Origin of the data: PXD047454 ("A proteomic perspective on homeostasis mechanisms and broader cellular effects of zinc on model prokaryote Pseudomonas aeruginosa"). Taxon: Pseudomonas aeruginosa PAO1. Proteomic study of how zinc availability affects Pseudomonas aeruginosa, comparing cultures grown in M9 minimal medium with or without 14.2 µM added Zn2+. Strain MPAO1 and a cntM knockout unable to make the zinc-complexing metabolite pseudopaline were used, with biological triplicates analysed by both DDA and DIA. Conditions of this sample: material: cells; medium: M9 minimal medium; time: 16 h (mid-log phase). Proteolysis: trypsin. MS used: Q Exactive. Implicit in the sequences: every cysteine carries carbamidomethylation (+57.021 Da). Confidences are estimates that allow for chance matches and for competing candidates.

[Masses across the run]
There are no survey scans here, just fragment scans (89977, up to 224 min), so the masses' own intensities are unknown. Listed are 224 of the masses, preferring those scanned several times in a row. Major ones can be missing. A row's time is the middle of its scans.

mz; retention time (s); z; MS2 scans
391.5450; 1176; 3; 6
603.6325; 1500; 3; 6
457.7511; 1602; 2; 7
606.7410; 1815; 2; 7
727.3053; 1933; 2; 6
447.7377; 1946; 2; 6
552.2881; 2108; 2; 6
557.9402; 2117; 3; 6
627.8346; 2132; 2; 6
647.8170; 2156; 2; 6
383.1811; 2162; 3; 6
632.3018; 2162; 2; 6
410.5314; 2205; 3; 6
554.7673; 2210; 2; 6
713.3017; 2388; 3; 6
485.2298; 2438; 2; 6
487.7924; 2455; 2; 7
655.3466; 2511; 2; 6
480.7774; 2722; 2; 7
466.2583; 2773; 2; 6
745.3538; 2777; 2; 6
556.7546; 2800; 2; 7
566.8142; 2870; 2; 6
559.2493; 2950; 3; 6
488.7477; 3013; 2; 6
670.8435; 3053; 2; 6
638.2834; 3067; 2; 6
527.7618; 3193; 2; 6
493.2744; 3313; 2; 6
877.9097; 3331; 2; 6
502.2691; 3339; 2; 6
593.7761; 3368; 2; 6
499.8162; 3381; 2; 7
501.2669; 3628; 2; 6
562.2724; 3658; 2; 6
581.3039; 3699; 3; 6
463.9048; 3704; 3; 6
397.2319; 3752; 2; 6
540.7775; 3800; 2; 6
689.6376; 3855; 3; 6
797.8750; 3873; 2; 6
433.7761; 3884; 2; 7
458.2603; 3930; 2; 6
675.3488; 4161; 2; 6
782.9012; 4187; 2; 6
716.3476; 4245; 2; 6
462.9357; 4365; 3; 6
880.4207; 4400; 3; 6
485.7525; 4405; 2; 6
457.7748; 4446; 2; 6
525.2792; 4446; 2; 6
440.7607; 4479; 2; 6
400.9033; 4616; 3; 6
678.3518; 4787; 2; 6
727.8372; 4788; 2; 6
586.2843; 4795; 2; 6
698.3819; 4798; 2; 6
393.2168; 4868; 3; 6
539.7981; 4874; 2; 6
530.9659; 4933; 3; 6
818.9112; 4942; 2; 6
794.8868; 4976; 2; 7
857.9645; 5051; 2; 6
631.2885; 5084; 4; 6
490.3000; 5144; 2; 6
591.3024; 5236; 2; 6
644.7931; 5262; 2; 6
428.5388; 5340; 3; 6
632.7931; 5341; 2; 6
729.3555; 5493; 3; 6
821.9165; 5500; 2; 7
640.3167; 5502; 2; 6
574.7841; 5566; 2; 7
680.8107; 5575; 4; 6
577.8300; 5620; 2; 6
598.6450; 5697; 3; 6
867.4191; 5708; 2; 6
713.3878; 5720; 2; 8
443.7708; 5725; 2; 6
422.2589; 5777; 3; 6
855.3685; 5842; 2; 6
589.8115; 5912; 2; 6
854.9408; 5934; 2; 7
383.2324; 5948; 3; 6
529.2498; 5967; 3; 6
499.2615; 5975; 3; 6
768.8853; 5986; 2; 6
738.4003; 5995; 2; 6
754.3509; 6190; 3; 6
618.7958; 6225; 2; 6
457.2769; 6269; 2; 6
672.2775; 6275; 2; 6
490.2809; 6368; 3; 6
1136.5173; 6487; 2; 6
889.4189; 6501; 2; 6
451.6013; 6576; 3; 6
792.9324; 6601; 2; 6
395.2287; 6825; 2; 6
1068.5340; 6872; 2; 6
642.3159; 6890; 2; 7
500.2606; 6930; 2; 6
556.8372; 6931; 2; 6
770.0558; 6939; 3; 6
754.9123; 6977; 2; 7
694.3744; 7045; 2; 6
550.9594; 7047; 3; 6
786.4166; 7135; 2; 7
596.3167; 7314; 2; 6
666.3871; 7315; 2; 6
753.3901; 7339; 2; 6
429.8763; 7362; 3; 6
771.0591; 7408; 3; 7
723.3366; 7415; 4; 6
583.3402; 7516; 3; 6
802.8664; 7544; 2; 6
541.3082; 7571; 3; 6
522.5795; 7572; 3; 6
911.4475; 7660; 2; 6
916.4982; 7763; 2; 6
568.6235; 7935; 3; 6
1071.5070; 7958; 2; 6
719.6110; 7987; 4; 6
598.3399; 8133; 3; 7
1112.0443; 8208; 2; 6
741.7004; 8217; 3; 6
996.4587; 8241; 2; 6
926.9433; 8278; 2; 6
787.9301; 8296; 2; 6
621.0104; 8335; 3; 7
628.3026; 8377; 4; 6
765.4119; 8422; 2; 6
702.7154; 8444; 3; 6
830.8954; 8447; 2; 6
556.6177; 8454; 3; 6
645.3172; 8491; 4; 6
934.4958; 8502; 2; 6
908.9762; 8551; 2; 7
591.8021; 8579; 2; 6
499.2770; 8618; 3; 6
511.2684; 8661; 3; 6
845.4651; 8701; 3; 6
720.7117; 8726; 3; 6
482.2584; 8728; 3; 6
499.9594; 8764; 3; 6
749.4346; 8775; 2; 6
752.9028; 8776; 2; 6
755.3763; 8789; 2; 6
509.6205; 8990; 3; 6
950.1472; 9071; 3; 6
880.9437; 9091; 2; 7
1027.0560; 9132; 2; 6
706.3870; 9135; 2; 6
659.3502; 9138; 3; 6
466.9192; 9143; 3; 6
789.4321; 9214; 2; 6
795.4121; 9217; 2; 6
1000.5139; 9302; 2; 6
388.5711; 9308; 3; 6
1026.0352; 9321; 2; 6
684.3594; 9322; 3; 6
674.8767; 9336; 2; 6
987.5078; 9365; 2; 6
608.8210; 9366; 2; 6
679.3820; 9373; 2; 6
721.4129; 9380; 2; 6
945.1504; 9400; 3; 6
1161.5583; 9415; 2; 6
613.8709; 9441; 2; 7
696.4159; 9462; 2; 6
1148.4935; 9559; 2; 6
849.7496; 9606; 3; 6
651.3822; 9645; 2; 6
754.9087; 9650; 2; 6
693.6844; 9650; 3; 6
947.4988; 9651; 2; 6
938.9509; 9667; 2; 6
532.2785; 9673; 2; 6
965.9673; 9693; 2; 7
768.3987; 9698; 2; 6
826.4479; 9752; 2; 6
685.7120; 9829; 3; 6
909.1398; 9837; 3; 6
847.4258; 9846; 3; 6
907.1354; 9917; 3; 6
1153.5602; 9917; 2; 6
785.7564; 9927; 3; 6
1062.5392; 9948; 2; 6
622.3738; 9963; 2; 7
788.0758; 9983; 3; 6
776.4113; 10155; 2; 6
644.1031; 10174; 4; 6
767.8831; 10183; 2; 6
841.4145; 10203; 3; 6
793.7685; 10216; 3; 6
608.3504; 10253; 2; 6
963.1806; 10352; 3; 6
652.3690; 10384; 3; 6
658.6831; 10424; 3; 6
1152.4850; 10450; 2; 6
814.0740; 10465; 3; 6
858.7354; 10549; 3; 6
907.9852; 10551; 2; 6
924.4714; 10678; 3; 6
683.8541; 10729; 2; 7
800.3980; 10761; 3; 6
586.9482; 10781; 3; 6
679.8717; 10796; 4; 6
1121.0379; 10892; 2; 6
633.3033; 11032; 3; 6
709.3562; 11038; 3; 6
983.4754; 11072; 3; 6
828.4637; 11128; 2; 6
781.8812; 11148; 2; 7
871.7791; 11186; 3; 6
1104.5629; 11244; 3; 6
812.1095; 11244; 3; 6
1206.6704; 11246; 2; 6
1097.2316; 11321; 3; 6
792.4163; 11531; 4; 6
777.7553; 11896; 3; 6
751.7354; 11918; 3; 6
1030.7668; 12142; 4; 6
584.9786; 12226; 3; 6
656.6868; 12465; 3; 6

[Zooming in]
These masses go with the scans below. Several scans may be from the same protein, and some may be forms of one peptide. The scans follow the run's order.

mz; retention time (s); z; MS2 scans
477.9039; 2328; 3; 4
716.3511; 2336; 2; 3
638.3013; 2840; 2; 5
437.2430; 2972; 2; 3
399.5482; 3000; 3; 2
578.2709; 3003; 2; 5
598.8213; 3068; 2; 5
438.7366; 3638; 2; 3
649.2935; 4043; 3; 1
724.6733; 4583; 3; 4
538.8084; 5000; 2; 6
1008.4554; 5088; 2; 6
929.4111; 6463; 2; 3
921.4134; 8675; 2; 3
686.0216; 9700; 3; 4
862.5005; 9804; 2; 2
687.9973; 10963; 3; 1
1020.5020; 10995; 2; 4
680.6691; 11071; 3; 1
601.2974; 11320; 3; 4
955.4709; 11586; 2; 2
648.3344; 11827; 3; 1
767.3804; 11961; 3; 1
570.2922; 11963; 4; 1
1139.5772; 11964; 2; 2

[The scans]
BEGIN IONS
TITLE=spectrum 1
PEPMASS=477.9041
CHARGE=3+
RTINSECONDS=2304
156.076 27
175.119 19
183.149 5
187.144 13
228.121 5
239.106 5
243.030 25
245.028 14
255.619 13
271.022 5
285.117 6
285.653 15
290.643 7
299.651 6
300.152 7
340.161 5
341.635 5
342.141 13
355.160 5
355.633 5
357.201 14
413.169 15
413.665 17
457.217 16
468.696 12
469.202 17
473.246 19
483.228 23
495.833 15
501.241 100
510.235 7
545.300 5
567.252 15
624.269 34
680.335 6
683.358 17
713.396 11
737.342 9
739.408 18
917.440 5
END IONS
Ions assigned: y1 +H 156.076, y2 +E 285.117, y3 +G 342.141, y5 +PA 510.235, y5^2 255.619, y6 +G 567.252, y7 +G 624.269, b4 501.241, b5^2 +P 299.651, b4-18 483.228, b5-18^2 290.643, a4 473.246, int(PAGE) 355.160
Proposed peptides:
#1 RENTPPIGGPAGEH | high

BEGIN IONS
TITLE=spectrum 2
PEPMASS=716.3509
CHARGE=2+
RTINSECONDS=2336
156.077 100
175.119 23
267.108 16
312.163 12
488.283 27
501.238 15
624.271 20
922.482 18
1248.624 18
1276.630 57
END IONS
The same neutral mass as scan 1, in a different charge state. Recurring here: that scan's b4, y1 and y7.
Ions assigned: y1 +H 156.077, y7 624.271, b4 501.238, b9 922.482, b13 1276.630, y2-18 267.108
Proposed peptides:
#1 RENTPPIGGPAGEH | fairly high

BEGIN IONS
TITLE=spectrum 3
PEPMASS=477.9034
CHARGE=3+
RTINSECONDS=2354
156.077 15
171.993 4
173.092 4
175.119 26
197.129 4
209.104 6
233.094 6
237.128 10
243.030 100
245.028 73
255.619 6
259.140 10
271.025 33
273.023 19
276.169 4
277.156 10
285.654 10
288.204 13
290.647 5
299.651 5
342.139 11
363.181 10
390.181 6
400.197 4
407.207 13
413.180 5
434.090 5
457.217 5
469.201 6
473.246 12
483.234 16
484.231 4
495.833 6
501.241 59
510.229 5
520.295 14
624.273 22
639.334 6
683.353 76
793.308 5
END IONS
The same neutral mass as scan 2, at another charge and at about the same time. Recurring here: that scan's b4, y1 and y7.
Ions assigned: y1 +H 156.077, y3 +GE 342.139, y4 +A 413.180, y5 +P 510.229, y5^2 255.619, y7 +GG 624.273, b3 +REN 400.197, b4 +T 501.241, b5^2 +P 299.651, b4-18 483.234, b5-18^2 290.647, a4 473.246
Proposed peptides:
#1 RENTPPIGGPAGEH | high

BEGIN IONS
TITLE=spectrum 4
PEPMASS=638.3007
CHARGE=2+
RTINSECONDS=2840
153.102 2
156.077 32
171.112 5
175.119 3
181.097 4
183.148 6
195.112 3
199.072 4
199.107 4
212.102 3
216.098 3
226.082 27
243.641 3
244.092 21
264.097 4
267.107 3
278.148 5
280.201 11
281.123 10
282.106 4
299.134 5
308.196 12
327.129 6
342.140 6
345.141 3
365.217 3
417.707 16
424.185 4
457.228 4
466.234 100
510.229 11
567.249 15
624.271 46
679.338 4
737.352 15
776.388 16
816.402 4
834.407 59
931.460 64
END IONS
Compared with scan 2, the neutral mass is about 156.10 Da lighter. Recurring here: scan 2's y1 and y7. Moved by the same mass: that scan's b4 to 345.141 (b3 here).
Ions assigned: y1 +H 156.077, y3 +GE 342.140, y5 +PA 510.229, y6 +G 567.249, y7 +G 624.271, y8 +I 737.352, y9 +P 834.407, y9^2 417.707, y10 +P 931.460, y10^2 466.234, b2 +EN 244.092, b3 +T 345.141, y2-18 267.107, y9-18 816.402, y10-18^2 457.228, b2-18 226.082, b3-18 327.129, b4-18 424.185, a2 216.098, int(IG) 171.112, int(TP-18) 181.097, int(PP) 195.112, int(TP) 199.107, int(GGP) 212.102, int(PPI) 308.196, int(PPIG) 365.217
Proposed peptides:
#1 ENTPPIGGPAGEH | high

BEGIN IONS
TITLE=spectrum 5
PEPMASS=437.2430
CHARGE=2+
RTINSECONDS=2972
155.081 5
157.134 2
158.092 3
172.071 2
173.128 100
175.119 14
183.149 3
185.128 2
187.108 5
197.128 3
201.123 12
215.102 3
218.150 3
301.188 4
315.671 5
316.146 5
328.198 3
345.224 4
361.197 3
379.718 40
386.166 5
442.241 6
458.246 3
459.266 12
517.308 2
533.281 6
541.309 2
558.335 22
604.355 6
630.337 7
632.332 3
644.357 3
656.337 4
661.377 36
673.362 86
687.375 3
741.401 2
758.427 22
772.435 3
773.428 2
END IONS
Ions assigned: y1 +R 175.119, y3 +AV 345.224, y7 673.362, b2 +SI 201.123, y1-17 158.092, y3-17 328.198, y7-17 656.337, a2 173.128
Proposed peptides:
#1 SIGSPSAVR | medium
Looks chimeric with: IPGFRPGK, 2+, precursor 436.26. Ions: y3 301.188, y5 604.355, y6 661.377, y7 758.427

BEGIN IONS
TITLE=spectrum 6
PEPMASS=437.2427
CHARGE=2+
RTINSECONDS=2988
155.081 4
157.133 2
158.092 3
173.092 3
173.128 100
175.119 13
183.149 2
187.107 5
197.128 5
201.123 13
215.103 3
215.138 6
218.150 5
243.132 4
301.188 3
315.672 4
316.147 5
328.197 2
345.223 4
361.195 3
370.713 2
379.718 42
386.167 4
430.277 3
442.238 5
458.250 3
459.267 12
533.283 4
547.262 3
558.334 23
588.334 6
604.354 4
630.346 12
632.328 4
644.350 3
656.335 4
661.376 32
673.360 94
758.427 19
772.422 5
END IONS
Ions assigned: y1 +R 175.119, y3 +AV 345.223, y7 673.360, b2 +SI 201.123, y1-17 158.092, y3-17 328.197, y7-17 656.335, a2 173.128
Proposed peptides:
#1 SIGSPSAVR | fairly high
Looks chimeric with: IPGFRPGK, 2+, precursor 436.26. Ions: y3 301.188, y5 604.354, y6 661.376, y7 758.427

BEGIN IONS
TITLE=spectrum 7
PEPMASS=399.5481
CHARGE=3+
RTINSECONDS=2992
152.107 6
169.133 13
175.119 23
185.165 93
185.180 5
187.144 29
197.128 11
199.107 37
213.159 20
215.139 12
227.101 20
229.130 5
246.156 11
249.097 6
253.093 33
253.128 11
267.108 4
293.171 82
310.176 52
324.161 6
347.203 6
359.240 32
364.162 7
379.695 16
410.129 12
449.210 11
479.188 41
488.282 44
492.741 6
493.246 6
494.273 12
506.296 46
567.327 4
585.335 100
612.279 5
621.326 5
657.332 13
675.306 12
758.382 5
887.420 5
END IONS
Ions assigned: y2 +YK 310.176, y4 +PV 506.296, y5 +D 621.326, y6 +H 758.382, y6^2 379.695, y7 +E 887.420, y8^2 +P 492.741, b2 +LV 213.159, y4-18 488.282, a2 185.165, int(PEH) 364.162, int(HDPV) 449.210, int(PEHD) 479.188, int(PEHDPV) 675.306, y8^2 iso1 493.246
Proposed peptides:
#1 LVPEHDPVYK | high

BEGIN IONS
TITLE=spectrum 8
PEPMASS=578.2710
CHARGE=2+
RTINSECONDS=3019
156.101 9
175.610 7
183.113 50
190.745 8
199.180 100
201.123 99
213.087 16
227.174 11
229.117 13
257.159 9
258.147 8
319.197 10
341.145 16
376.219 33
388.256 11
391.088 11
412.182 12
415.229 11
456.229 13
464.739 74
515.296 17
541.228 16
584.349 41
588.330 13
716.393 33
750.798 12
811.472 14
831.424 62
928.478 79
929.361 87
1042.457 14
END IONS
Ions assigned: y3 +TAK 319.197, y4 +G 376.219, y8 929.361, y9 +I 1042.457, b2 +II 227.174, y2-17 201.123, a2 199.180, int(DDC) 391.088
Proposed peptides:
#1 IIDDCYGTAK | fairly high
Looks chimeric with: EVPDQAELQK, 2+, precursor 578.80. Ions: b2 229.117, y3 388.256, y5 588.330, y6 716.393, y7 831.424, y8 928.478

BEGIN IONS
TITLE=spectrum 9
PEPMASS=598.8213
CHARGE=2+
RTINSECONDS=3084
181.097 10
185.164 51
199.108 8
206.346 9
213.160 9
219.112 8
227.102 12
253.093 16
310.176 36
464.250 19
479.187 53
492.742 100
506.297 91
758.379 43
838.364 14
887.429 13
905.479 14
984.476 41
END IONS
The same neutral mass as scan 7, at another charge, but 2 min later. The peaks in common include scan 7's b2, y2, y4, y6, y7 and y8^2.
Ions assigned: y2 +YK 310.176, y4 +PV 506.297, y6 +HD 758.379, y7 +E 887.429, y8 +P 984.476, y8^2 492.742, b2 +LV 213.160, a2 185.164, int(PE-28) 199.108, int(PE) 227.102, int(HD) 253.093, int(PEHD) 479.187
Proposed peptides:
#1 LVPEHDPVYK | high

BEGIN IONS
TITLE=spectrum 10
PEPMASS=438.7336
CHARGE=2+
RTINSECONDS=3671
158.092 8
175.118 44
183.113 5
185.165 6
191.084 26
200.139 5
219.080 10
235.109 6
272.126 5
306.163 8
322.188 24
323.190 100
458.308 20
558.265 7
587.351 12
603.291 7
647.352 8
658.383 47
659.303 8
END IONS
Ions assigned: y1 +R 175.118, y4 +ILG 458.308, y5 +E 587.351, y6 +A 658.383, b2 +MS 219.080, y1-17 158.092, a2 191.084
Proposed peptides:
#1 MSAEILGR | high

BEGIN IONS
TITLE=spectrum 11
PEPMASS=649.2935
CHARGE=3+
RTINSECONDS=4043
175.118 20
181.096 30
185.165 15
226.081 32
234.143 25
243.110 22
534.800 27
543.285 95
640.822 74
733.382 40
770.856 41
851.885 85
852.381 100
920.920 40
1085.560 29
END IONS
Ions assigned: -
Proposed peptides: no reliable match

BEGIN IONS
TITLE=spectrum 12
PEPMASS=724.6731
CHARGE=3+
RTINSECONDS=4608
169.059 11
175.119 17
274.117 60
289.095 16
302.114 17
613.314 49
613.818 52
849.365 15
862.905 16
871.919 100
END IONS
Ions assigned: y1 +R 175.119, y11^2 613.314, y18^2 871.919, b2 +DW 302.114, y18-18^2 862.905, a2 274.117, y11^2 iso1 613.818
Proposed peptides:
#1 DWQGGSGTGTPPANLEESGRR | low

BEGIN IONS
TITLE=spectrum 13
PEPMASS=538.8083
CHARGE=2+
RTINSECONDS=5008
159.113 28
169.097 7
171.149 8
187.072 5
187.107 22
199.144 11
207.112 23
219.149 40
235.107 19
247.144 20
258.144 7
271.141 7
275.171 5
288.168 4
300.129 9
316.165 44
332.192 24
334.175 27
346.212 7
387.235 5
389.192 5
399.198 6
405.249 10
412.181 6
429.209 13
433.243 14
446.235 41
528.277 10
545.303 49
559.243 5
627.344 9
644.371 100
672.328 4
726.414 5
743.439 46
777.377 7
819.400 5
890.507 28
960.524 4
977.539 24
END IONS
Ions assigned: y2 +QK 275.171, y3 +G 332.192, y4 +N 446.235, y5 +V 545.303, y6 +V 644.371, y7 +V 743.439, y8 +F 890.507, y9 +S 977.539, b2 +VS 187.107, b3 +F 334.175, b4 +V 433.243, y2-17 258.144, y4-17 429.209, y5-17 528.277, y6-17 627.344, y7-17 726.414, b2-18 169.097, b3-18 316.165, a2 159.113, a4 405.249, int(VV-28) 171.149, int(VV) 199.144, int(SF-28) 207.112, int(FV-28) 219.149, int(SF) 235.107, int(FV) 247.144, int(VNG) 271.141, int(NGQ) 300.129, int(FVV) 346.212, int(VNGQ) 399.198
Proposed peptides:
#1 VSFVVVNGQK | high

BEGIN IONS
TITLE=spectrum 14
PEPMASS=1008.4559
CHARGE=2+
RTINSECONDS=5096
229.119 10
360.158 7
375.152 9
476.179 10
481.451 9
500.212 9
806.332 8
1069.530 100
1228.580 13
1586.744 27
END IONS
Ions assigned: y10 1069.530, y17 1586.744
Proposed peptides:
#1 DWQGGSGTGTPPANLEESGR | low

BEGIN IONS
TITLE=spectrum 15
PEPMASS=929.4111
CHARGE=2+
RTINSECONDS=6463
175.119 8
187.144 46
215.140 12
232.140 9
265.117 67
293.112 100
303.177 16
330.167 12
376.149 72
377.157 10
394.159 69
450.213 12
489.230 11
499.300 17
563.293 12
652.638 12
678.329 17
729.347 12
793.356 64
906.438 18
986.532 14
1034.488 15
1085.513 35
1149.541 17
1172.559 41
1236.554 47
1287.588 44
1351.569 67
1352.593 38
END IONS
Ions assigned: y1 +R 175.119, y2 +G 232.140, y3 +A 303.177, y4 +M[Oxidation] 450.213, y5 +I 563.293, y6 +D 678.329, y7 +D 793.356, y8 +I 906.438, y9 +Q 1034.488, y10 +D 1149.541, y11 +S 1236.554, y12 +D 1351.569, b2 +YE 293.112, b3 +T 394.159, y5-64 499.300, y7-64 729.347, y11-64 1172.559, y12-64 1287.588, b3-18 376.149, b4-18 489.230, a2 265.117, int(TI-28) 187.144, int(TI) 215.140, int(TID) 330.167
Proposed peptides:
#1 YETIDSDQIDDIM[Oxidation]AGR | high

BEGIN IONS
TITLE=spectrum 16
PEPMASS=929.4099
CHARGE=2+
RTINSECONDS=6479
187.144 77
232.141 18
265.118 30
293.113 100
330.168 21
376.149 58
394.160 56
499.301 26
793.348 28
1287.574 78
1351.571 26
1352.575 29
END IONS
The same precursor as scan 15 and at about the same time. Recurring here: scan 15's b2, b3, y2, y7 and y12.
Ions assigned: y2 +GR 232.141, y7 793.348, y12 1351.571, b2 +YE 293.113, b3 +T 394.160, y5-64 499.301, y12-64 1287.574, b3-18 376.149, a2 265.118, int(TID) 330.168, y12 iso1 1352.575
Proposed peptides:
#1 YETIDSDQIDDIM[Oxidation]AGR | fairly high

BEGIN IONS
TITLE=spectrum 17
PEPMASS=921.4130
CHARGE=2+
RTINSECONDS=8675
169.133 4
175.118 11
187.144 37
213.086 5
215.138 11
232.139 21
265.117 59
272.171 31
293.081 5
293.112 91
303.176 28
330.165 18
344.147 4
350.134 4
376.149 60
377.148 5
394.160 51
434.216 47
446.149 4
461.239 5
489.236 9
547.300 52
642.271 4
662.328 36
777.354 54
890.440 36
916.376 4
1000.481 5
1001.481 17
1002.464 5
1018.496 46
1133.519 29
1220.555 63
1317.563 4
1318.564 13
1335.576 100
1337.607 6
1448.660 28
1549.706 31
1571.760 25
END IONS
Compared with scan 16, this peptide measures about 15.99 Da lighter. Shared peaks include scan 16's b2, b3 and y2. Shifted by that mass: scan 16's y7 to 777.354, y12 to 1335.576.
Ions assigned: y1 +R 175.118, y2 +G 232.139, y3 +A 303.176, y4 +M 434.216, y5 +I 547.300, y6 +D 662.328, y7 +D 777.354, y8 +I 890.440, y9 +Q 1018.496, y10 +D 1133.519, y11 +S 1220.555, y12 +D 1335.576, y13 +I 1448.660, y14 +T 1549.706, b2 +YE 293.112, b3 +T 394.160, y9-18 1000.481, y12-18 1317.563, y12-17 1318.564, b3-18 376.149, b4-18 489.236, a2 265.117, int(TI-28) 187.144, int(TI) 215.138, int(TID) 330.165, int(IDD) 344.147, int(DSDQ) 446.149
Proposed peptides:
#1 YETIDSDQIDDIMAGR | high

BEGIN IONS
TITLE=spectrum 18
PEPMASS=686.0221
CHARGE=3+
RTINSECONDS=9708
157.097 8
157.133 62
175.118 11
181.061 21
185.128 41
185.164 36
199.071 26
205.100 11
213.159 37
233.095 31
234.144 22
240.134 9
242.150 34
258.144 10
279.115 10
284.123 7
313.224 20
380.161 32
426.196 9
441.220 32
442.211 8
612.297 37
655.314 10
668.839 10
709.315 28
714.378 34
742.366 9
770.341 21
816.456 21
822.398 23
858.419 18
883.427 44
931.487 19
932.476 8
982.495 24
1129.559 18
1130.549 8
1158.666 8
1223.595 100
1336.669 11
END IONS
Ions assigned: y2 +SK 234.144, y10 1223.595, y10^2 612.297, y11 +L 1336.669, y11^2 668.839, y12^2 +F 742.366, y14^2 +TM 858.419, b2 +AL 185.128, b3 +G 242.150, a2 157.133, int(GVT-18) 240.134, int(GVT) 258.144, int(TMF) 380.161
Proposed peptides:
#1 ALGVTMFLPEEDRYSLSK | fairly high

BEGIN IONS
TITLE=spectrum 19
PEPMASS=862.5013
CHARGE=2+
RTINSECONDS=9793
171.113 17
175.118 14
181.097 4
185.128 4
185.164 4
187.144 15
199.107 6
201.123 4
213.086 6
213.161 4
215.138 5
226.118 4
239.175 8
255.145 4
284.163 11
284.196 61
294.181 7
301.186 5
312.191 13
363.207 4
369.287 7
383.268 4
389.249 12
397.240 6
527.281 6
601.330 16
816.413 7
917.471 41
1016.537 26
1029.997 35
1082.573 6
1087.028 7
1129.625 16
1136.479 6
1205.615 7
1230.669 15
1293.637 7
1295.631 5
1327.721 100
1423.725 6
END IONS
Ions assigned: y1 +R 175.118, y3 +IT 389.249, y5 +PD 601.330, y7 +TN 816.413, y8 +T 917.471, y9 +V 1016.537, y10 +L 1129.625, y11 +T 1230.669, y12 +P 1327.721, b2 +IG 171.113, b3 +L 284.196, int(PT-18) 181.097, int(LV-28) 185.164, int(TL-28) 187.144, int(PT) 199.107, int(VT) 201.123, int(PD) 213.086, int(LV) 213.161, int(TL) 215.138, int(LPT-18) 294.181, int(LPT) 312.191
Proposed peptides:
#1 IGLLPTLVTTNPDITR | high

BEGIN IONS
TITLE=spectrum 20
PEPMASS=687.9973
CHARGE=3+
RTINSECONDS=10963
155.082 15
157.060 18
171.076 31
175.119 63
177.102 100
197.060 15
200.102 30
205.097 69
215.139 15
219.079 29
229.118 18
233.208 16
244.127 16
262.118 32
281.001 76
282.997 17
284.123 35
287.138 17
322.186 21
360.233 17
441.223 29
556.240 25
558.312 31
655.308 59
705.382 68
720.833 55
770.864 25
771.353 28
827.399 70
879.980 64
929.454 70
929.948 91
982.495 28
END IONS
Ions assigned: y1 +R 175.119, y2 +F 322.186, y4 +VH 558.312, y5 +F 705.382, y13^2 770.864, y14^2 +I 827.399, y16^2 +GF 929.454, b2 +GF 205.097, b3 +G 262.118, a2 177.102, int(IT) 215.139, int(DL) 229.118, y16^2 iso1 929.948
Proposed peptides:
#1 GFGFITPESGNDLFVHFR plus a sodium ion in place of a proton (+21.982 Da), site not determined | low

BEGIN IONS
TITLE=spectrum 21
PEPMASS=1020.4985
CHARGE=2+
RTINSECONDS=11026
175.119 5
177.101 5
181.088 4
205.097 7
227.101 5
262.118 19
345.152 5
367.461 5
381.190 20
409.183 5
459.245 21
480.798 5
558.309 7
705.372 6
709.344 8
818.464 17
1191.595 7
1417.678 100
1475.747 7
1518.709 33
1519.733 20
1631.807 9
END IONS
Ions assigned: y1 +R 175.119, y3 +HF 459.245, y4 +V 558.309, y5 +F 705.372, y6 +L 818.464, y10 1191.595, y12 +PE 1417.678, y12^2 709.344, y13 +T 1518.709, y14 +I 1631.807, b2 +GF 205.097, b3 +G 262.118, b4 +F 409.183, a2 177.101, a4 381.190, int(PE) 227.101
Proposed peptides:
#1 GFGFITPESGNDLFVHFR | high

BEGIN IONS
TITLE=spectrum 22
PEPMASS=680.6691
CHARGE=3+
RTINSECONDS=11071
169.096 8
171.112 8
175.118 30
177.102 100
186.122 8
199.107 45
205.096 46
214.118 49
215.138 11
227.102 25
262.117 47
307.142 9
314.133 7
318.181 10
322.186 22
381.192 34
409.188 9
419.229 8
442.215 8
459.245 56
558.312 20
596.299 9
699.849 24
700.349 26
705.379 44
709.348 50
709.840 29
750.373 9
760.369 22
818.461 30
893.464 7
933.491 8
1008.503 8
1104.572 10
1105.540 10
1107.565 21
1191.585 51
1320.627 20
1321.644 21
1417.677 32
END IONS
The same neutral mass as scan 21, at another charge. Shared peaks include that scan's y1, y3, y4, y5, y6, y10, y12 and y12^2.
Ions assigned: y1 +R 175.118, y2 +F 322.186, y3 +H 459.245, y4 +V 558.312, y5 +F 705.379, y6 +L 818.461, y7 +D 933.491, y10 +SGN 1191.585, y10^2 596.299, y11 +E 1320.627, y12 +P 1417.677, y12^2 709.348, b2 +GF 205.096, b3 +G 262.117, b4 +F 409.188, y3-17 442.215, a2 177.102, a4 381.192, int(TP-28) 171.112, int(TP) 199.107, int(IT) 215.138, int(PE) 227.102, int(PES) 314.133, int(GFI) 318.181, int(GFIT) 419.229
Proposed peptides:
#1 GFGFITPESGNDLFVHFR | high

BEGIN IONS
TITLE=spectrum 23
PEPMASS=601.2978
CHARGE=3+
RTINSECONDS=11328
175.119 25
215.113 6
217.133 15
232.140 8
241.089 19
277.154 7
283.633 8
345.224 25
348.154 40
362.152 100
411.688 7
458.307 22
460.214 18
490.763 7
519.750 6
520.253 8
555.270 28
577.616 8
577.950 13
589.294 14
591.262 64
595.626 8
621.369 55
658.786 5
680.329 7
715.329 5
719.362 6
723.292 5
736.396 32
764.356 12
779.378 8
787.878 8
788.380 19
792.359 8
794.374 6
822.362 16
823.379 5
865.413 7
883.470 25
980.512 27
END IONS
Ions assigned: -
Proposed peptides: no peptide assigned

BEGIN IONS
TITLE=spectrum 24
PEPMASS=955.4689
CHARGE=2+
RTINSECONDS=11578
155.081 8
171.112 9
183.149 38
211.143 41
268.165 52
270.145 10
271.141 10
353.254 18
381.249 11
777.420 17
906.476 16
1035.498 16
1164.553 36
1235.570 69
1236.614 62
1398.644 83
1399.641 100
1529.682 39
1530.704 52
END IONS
Ions assigned: y7 777.420, y8 +E 906.476, y9 +E 1035.498, y10 +E 1164.553, y11 +A 1235.570, y12 +Y 1398.644, y13 +M 1529.682, b2 +LG 171.112, b3 +P 268.165, b4 +L 381.249, a4 353.254, int(GP) 155.081, int(PL-28) 183.149, int(PL) 211.143, y12 iso1 1399.641
Proposed peptides:
#1 LGPLMYAEEEGEVFLGR | high

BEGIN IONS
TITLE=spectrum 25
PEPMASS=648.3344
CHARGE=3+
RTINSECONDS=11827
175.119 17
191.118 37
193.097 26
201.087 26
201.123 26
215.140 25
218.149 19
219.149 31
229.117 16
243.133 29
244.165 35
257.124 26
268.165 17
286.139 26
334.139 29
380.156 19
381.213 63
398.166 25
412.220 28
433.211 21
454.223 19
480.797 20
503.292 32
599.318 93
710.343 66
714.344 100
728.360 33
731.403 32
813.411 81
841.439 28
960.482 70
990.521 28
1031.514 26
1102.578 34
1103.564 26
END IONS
Ions assigned: y2 +AK 218.149, y3 +Y 381.213, y5 +AF 599.318, y6 +D 714.344, y7 +V 813.411, y8 +F 960.482, y9 +A 1031.514, b2 +EA 201.087, b7 728.360, b8 +L 841.439, y2-17 201.123, b7-18 710.343, int(TL) 215.140, int(QQ) 257.124, int(VDA) 286.139, int(DAF) 334.139
Proposed peptides:
#1 EAIQQGTLAAFVDAFYAK | high

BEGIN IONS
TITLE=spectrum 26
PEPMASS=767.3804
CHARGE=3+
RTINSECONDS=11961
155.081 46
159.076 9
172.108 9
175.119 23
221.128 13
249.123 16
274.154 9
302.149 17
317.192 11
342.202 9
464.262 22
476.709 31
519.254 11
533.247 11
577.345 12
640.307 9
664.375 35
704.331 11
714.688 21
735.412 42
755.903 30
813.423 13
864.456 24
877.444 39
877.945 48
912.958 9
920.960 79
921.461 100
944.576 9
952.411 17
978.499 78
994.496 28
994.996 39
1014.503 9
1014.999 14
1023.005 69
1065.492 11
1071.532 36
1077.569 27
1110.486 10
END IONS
Ions assigned: y1 +R 175.119, y3 +AA 317.192, y4 +F 464.262, y5 +L 577.345, y6 +S 664.375, y7 +A 735.412, y8 +E 864.456, y9 +N 978.499, y10 +V 1077.569, y15^2 813.423, y17^2 +GA 877.444, y18^2 +S 920.960, y19^2 +F 994.496, y20^2 +G 1023.005, y21^2 +P 1071.532, y21^3 714.688, b2 +GT 159.076, b12 1110.486, int(PG) 155.081, int(PGF) 302.149, y17^2 iso1 877.945, y18^2 iso1 921.461, y19^2 iso1 994.996
Proposed peptides:
#1 GTPGFSGADLANLVNEASLFAAR and a sodium ion in place of a proton (+21.982 Da), position not fixed by the fragments | fairly high

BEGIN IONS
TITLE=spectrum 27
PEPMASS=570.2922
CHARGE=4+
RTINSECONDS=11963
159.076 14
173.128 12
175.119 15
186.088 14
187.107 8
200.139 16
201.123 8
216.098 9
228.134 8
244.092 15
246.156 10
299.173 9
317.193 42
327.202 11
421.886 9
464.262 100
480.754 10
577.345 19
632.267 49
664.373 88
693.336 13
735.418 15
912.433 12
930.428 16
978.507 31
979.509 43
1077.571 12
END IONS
Relative to scan 26, this peptide measures about 21.98 Da lighter. The peaks in common include scan 26's y1, y3, y4, y5, y6, y7, y9 and y10.
Ions assigned: y1 +R 175.119, y2 +A 246.156, y3 +A 317.193, y4 +F 464.262, y5 +L 577.345, y6 +S 664.373, y7 +A 735.418, y9 +NE 978.507, y10 +V 1077.571, b2 +GT 159.076, y9-18^2 480.754, a3 228.134, int(SL-28) 173.128, int(AN) 186.088, int(SL) 201.123, int(SGA) 216.098, int(NE) 244.092, int(LAN) 299.173, int(NLV) 327.202
Proposed peptides:
#1 GTPGFSGADLANLVNEASLFAAR | fairly high

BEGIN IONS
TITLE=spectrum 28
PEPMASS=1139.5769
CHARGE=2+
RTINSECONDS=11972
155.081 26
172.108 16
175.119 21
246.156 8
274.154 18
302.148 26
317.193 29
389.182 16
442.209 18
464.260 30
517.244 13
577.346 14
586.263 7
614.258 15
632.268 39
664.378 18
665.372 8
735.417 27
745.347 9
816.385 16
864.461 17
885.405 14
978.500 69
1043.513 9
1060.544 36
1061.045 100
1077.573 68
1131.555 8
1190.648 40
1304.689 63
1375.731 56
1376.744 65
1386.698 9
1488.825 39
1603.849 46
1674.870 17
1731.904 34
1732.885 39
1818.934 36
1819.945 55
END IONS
Same neutral mass as scan 27, at another charge and at about the same time. Shared peaks include scan 27's y2, y3, y4, y5, y6, y7, y9 and y10.
Ions assigned: y1 +R 175.119, y2 +A 246.156, y3 +A 317.193, y4 +F 464.260, y5 +L 577.346, y6 +S 664.378, y7 +A 735.417, y8 +E 864.461, y9 +N 978.500, y10 +V 1077.573, y11 +L 1190.648, y12 +N 1304.689, y13 +A 1375.731, y14 +L 1488.825, y15 +D 1603.849, y16 +A 1674.870, y17 +G 1731.904, y18 +S 1818.934, y21^2 +PGF 1060.544, b5-18 442.209, b7-18 586.263, b10-18 885.405, int(PG) 155.081, int(PGF) 302.148, int(PGFS) 389.182, int(PGFSGA) 517.244, y13 iso1 1376.744, y18 iso1 1819.945
Proposed peptides:
#1 GTPGFSGADLANLVNEASLFAAR | high

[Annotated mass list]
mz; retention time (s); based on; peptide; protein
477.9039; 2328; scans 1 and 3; RENTPPIGGPAGEH; ftsH
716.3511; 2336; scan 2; RENTPPIGGPAGEH; ftsH
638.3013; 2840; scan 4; ENTPPIGGPAGEH; ftsH
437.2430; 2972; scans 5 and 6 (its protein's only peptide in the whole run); SIGSPSAVR; methylated-DNA--[protein]-cysteine S-methyltransferase (A0ABD7K5H5) (rests on one peptide)
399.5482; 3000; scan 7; LVPEHDPVYK; ftsH
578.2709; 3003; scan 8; IIDDCYGTAK; ftsH
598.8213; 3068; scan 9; LVPEHDPVYK; ftsH
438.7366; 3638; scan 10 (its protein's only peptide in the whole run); MSAEILGR; umuD (rests on one peptide)
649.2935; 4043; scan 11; no label; -
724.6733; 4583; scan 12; DWQGGSGTGTPPANLEESGRR (uncertain); ftsH, if the peptide is right
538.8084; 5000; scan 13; VSFVVVNGQK; cspA
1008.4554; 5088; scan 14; DWQGGSGTGTPPANLEESGR (uncertain); ftsH, if the peptide is right
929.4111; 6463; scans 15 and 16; YETIDSDQIDDIM[Oxidation]AGR; ftsH
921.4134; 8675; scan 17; YETIDSDQIDDIMAGR; ftsH
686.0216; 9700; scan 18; ALGVTMFLPEEDRYSLSK; ftsH
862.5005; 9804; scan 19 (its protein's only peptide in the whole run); IGLLPTLVTTNPDITR; STAS domain-containing protein (Q9I046) (rests on one peptide)
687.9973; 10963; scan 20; GFGFITPESGNDLFVHFR and a sodium ion in place of a proton (+21.982 Da), position not fixed by the fragments (only a guess); cspA, if the peptide is right
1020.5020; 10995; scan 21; GFGFITPESGNDLFVHFR; cspA
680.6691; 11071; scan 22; GFGFITPESGNDLFVHFR; cspA
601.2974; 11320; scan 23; no label; -
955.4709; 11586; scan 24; LGPLMYAEEEGEVFLGR; ftsH
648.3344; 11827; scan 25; EAIQQGTLAAFVDAFYAK; tgt
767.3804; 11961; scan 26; GTPGFSGADLANLVNEASLFAAR + a sodium ion in place of a proton (+21.982 Da) (site open); ftsH
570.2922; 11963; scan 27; GTPGFSGADLANLVNEASLFAAR; ftsH
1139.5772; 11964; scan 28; GTPGFSGADLANLVNEASLFAAR; ftsH

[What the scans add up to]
- Scans 1, 2, 3, 4, 7, 8, 9, 15, 16, 17, 18, 24, 26, 27 and 28: 8 peptides of ATP-dependent zinc metalloprotease FtsH (ftsH, Q9HV48). These scans cover residues 354-376, 426-435, 444-461, 515-531, 555-564, 584-599 and 626-639 of its 639 residues. Scans 12 and 14 may belong here too.
- Scans 13, 21 and 22: 2 peptides of Major cold shock protein CspA (cspA, P95459). These scans cover residues 17-34 and 50-59 of its 69 residues. Scan 20 may belong here too.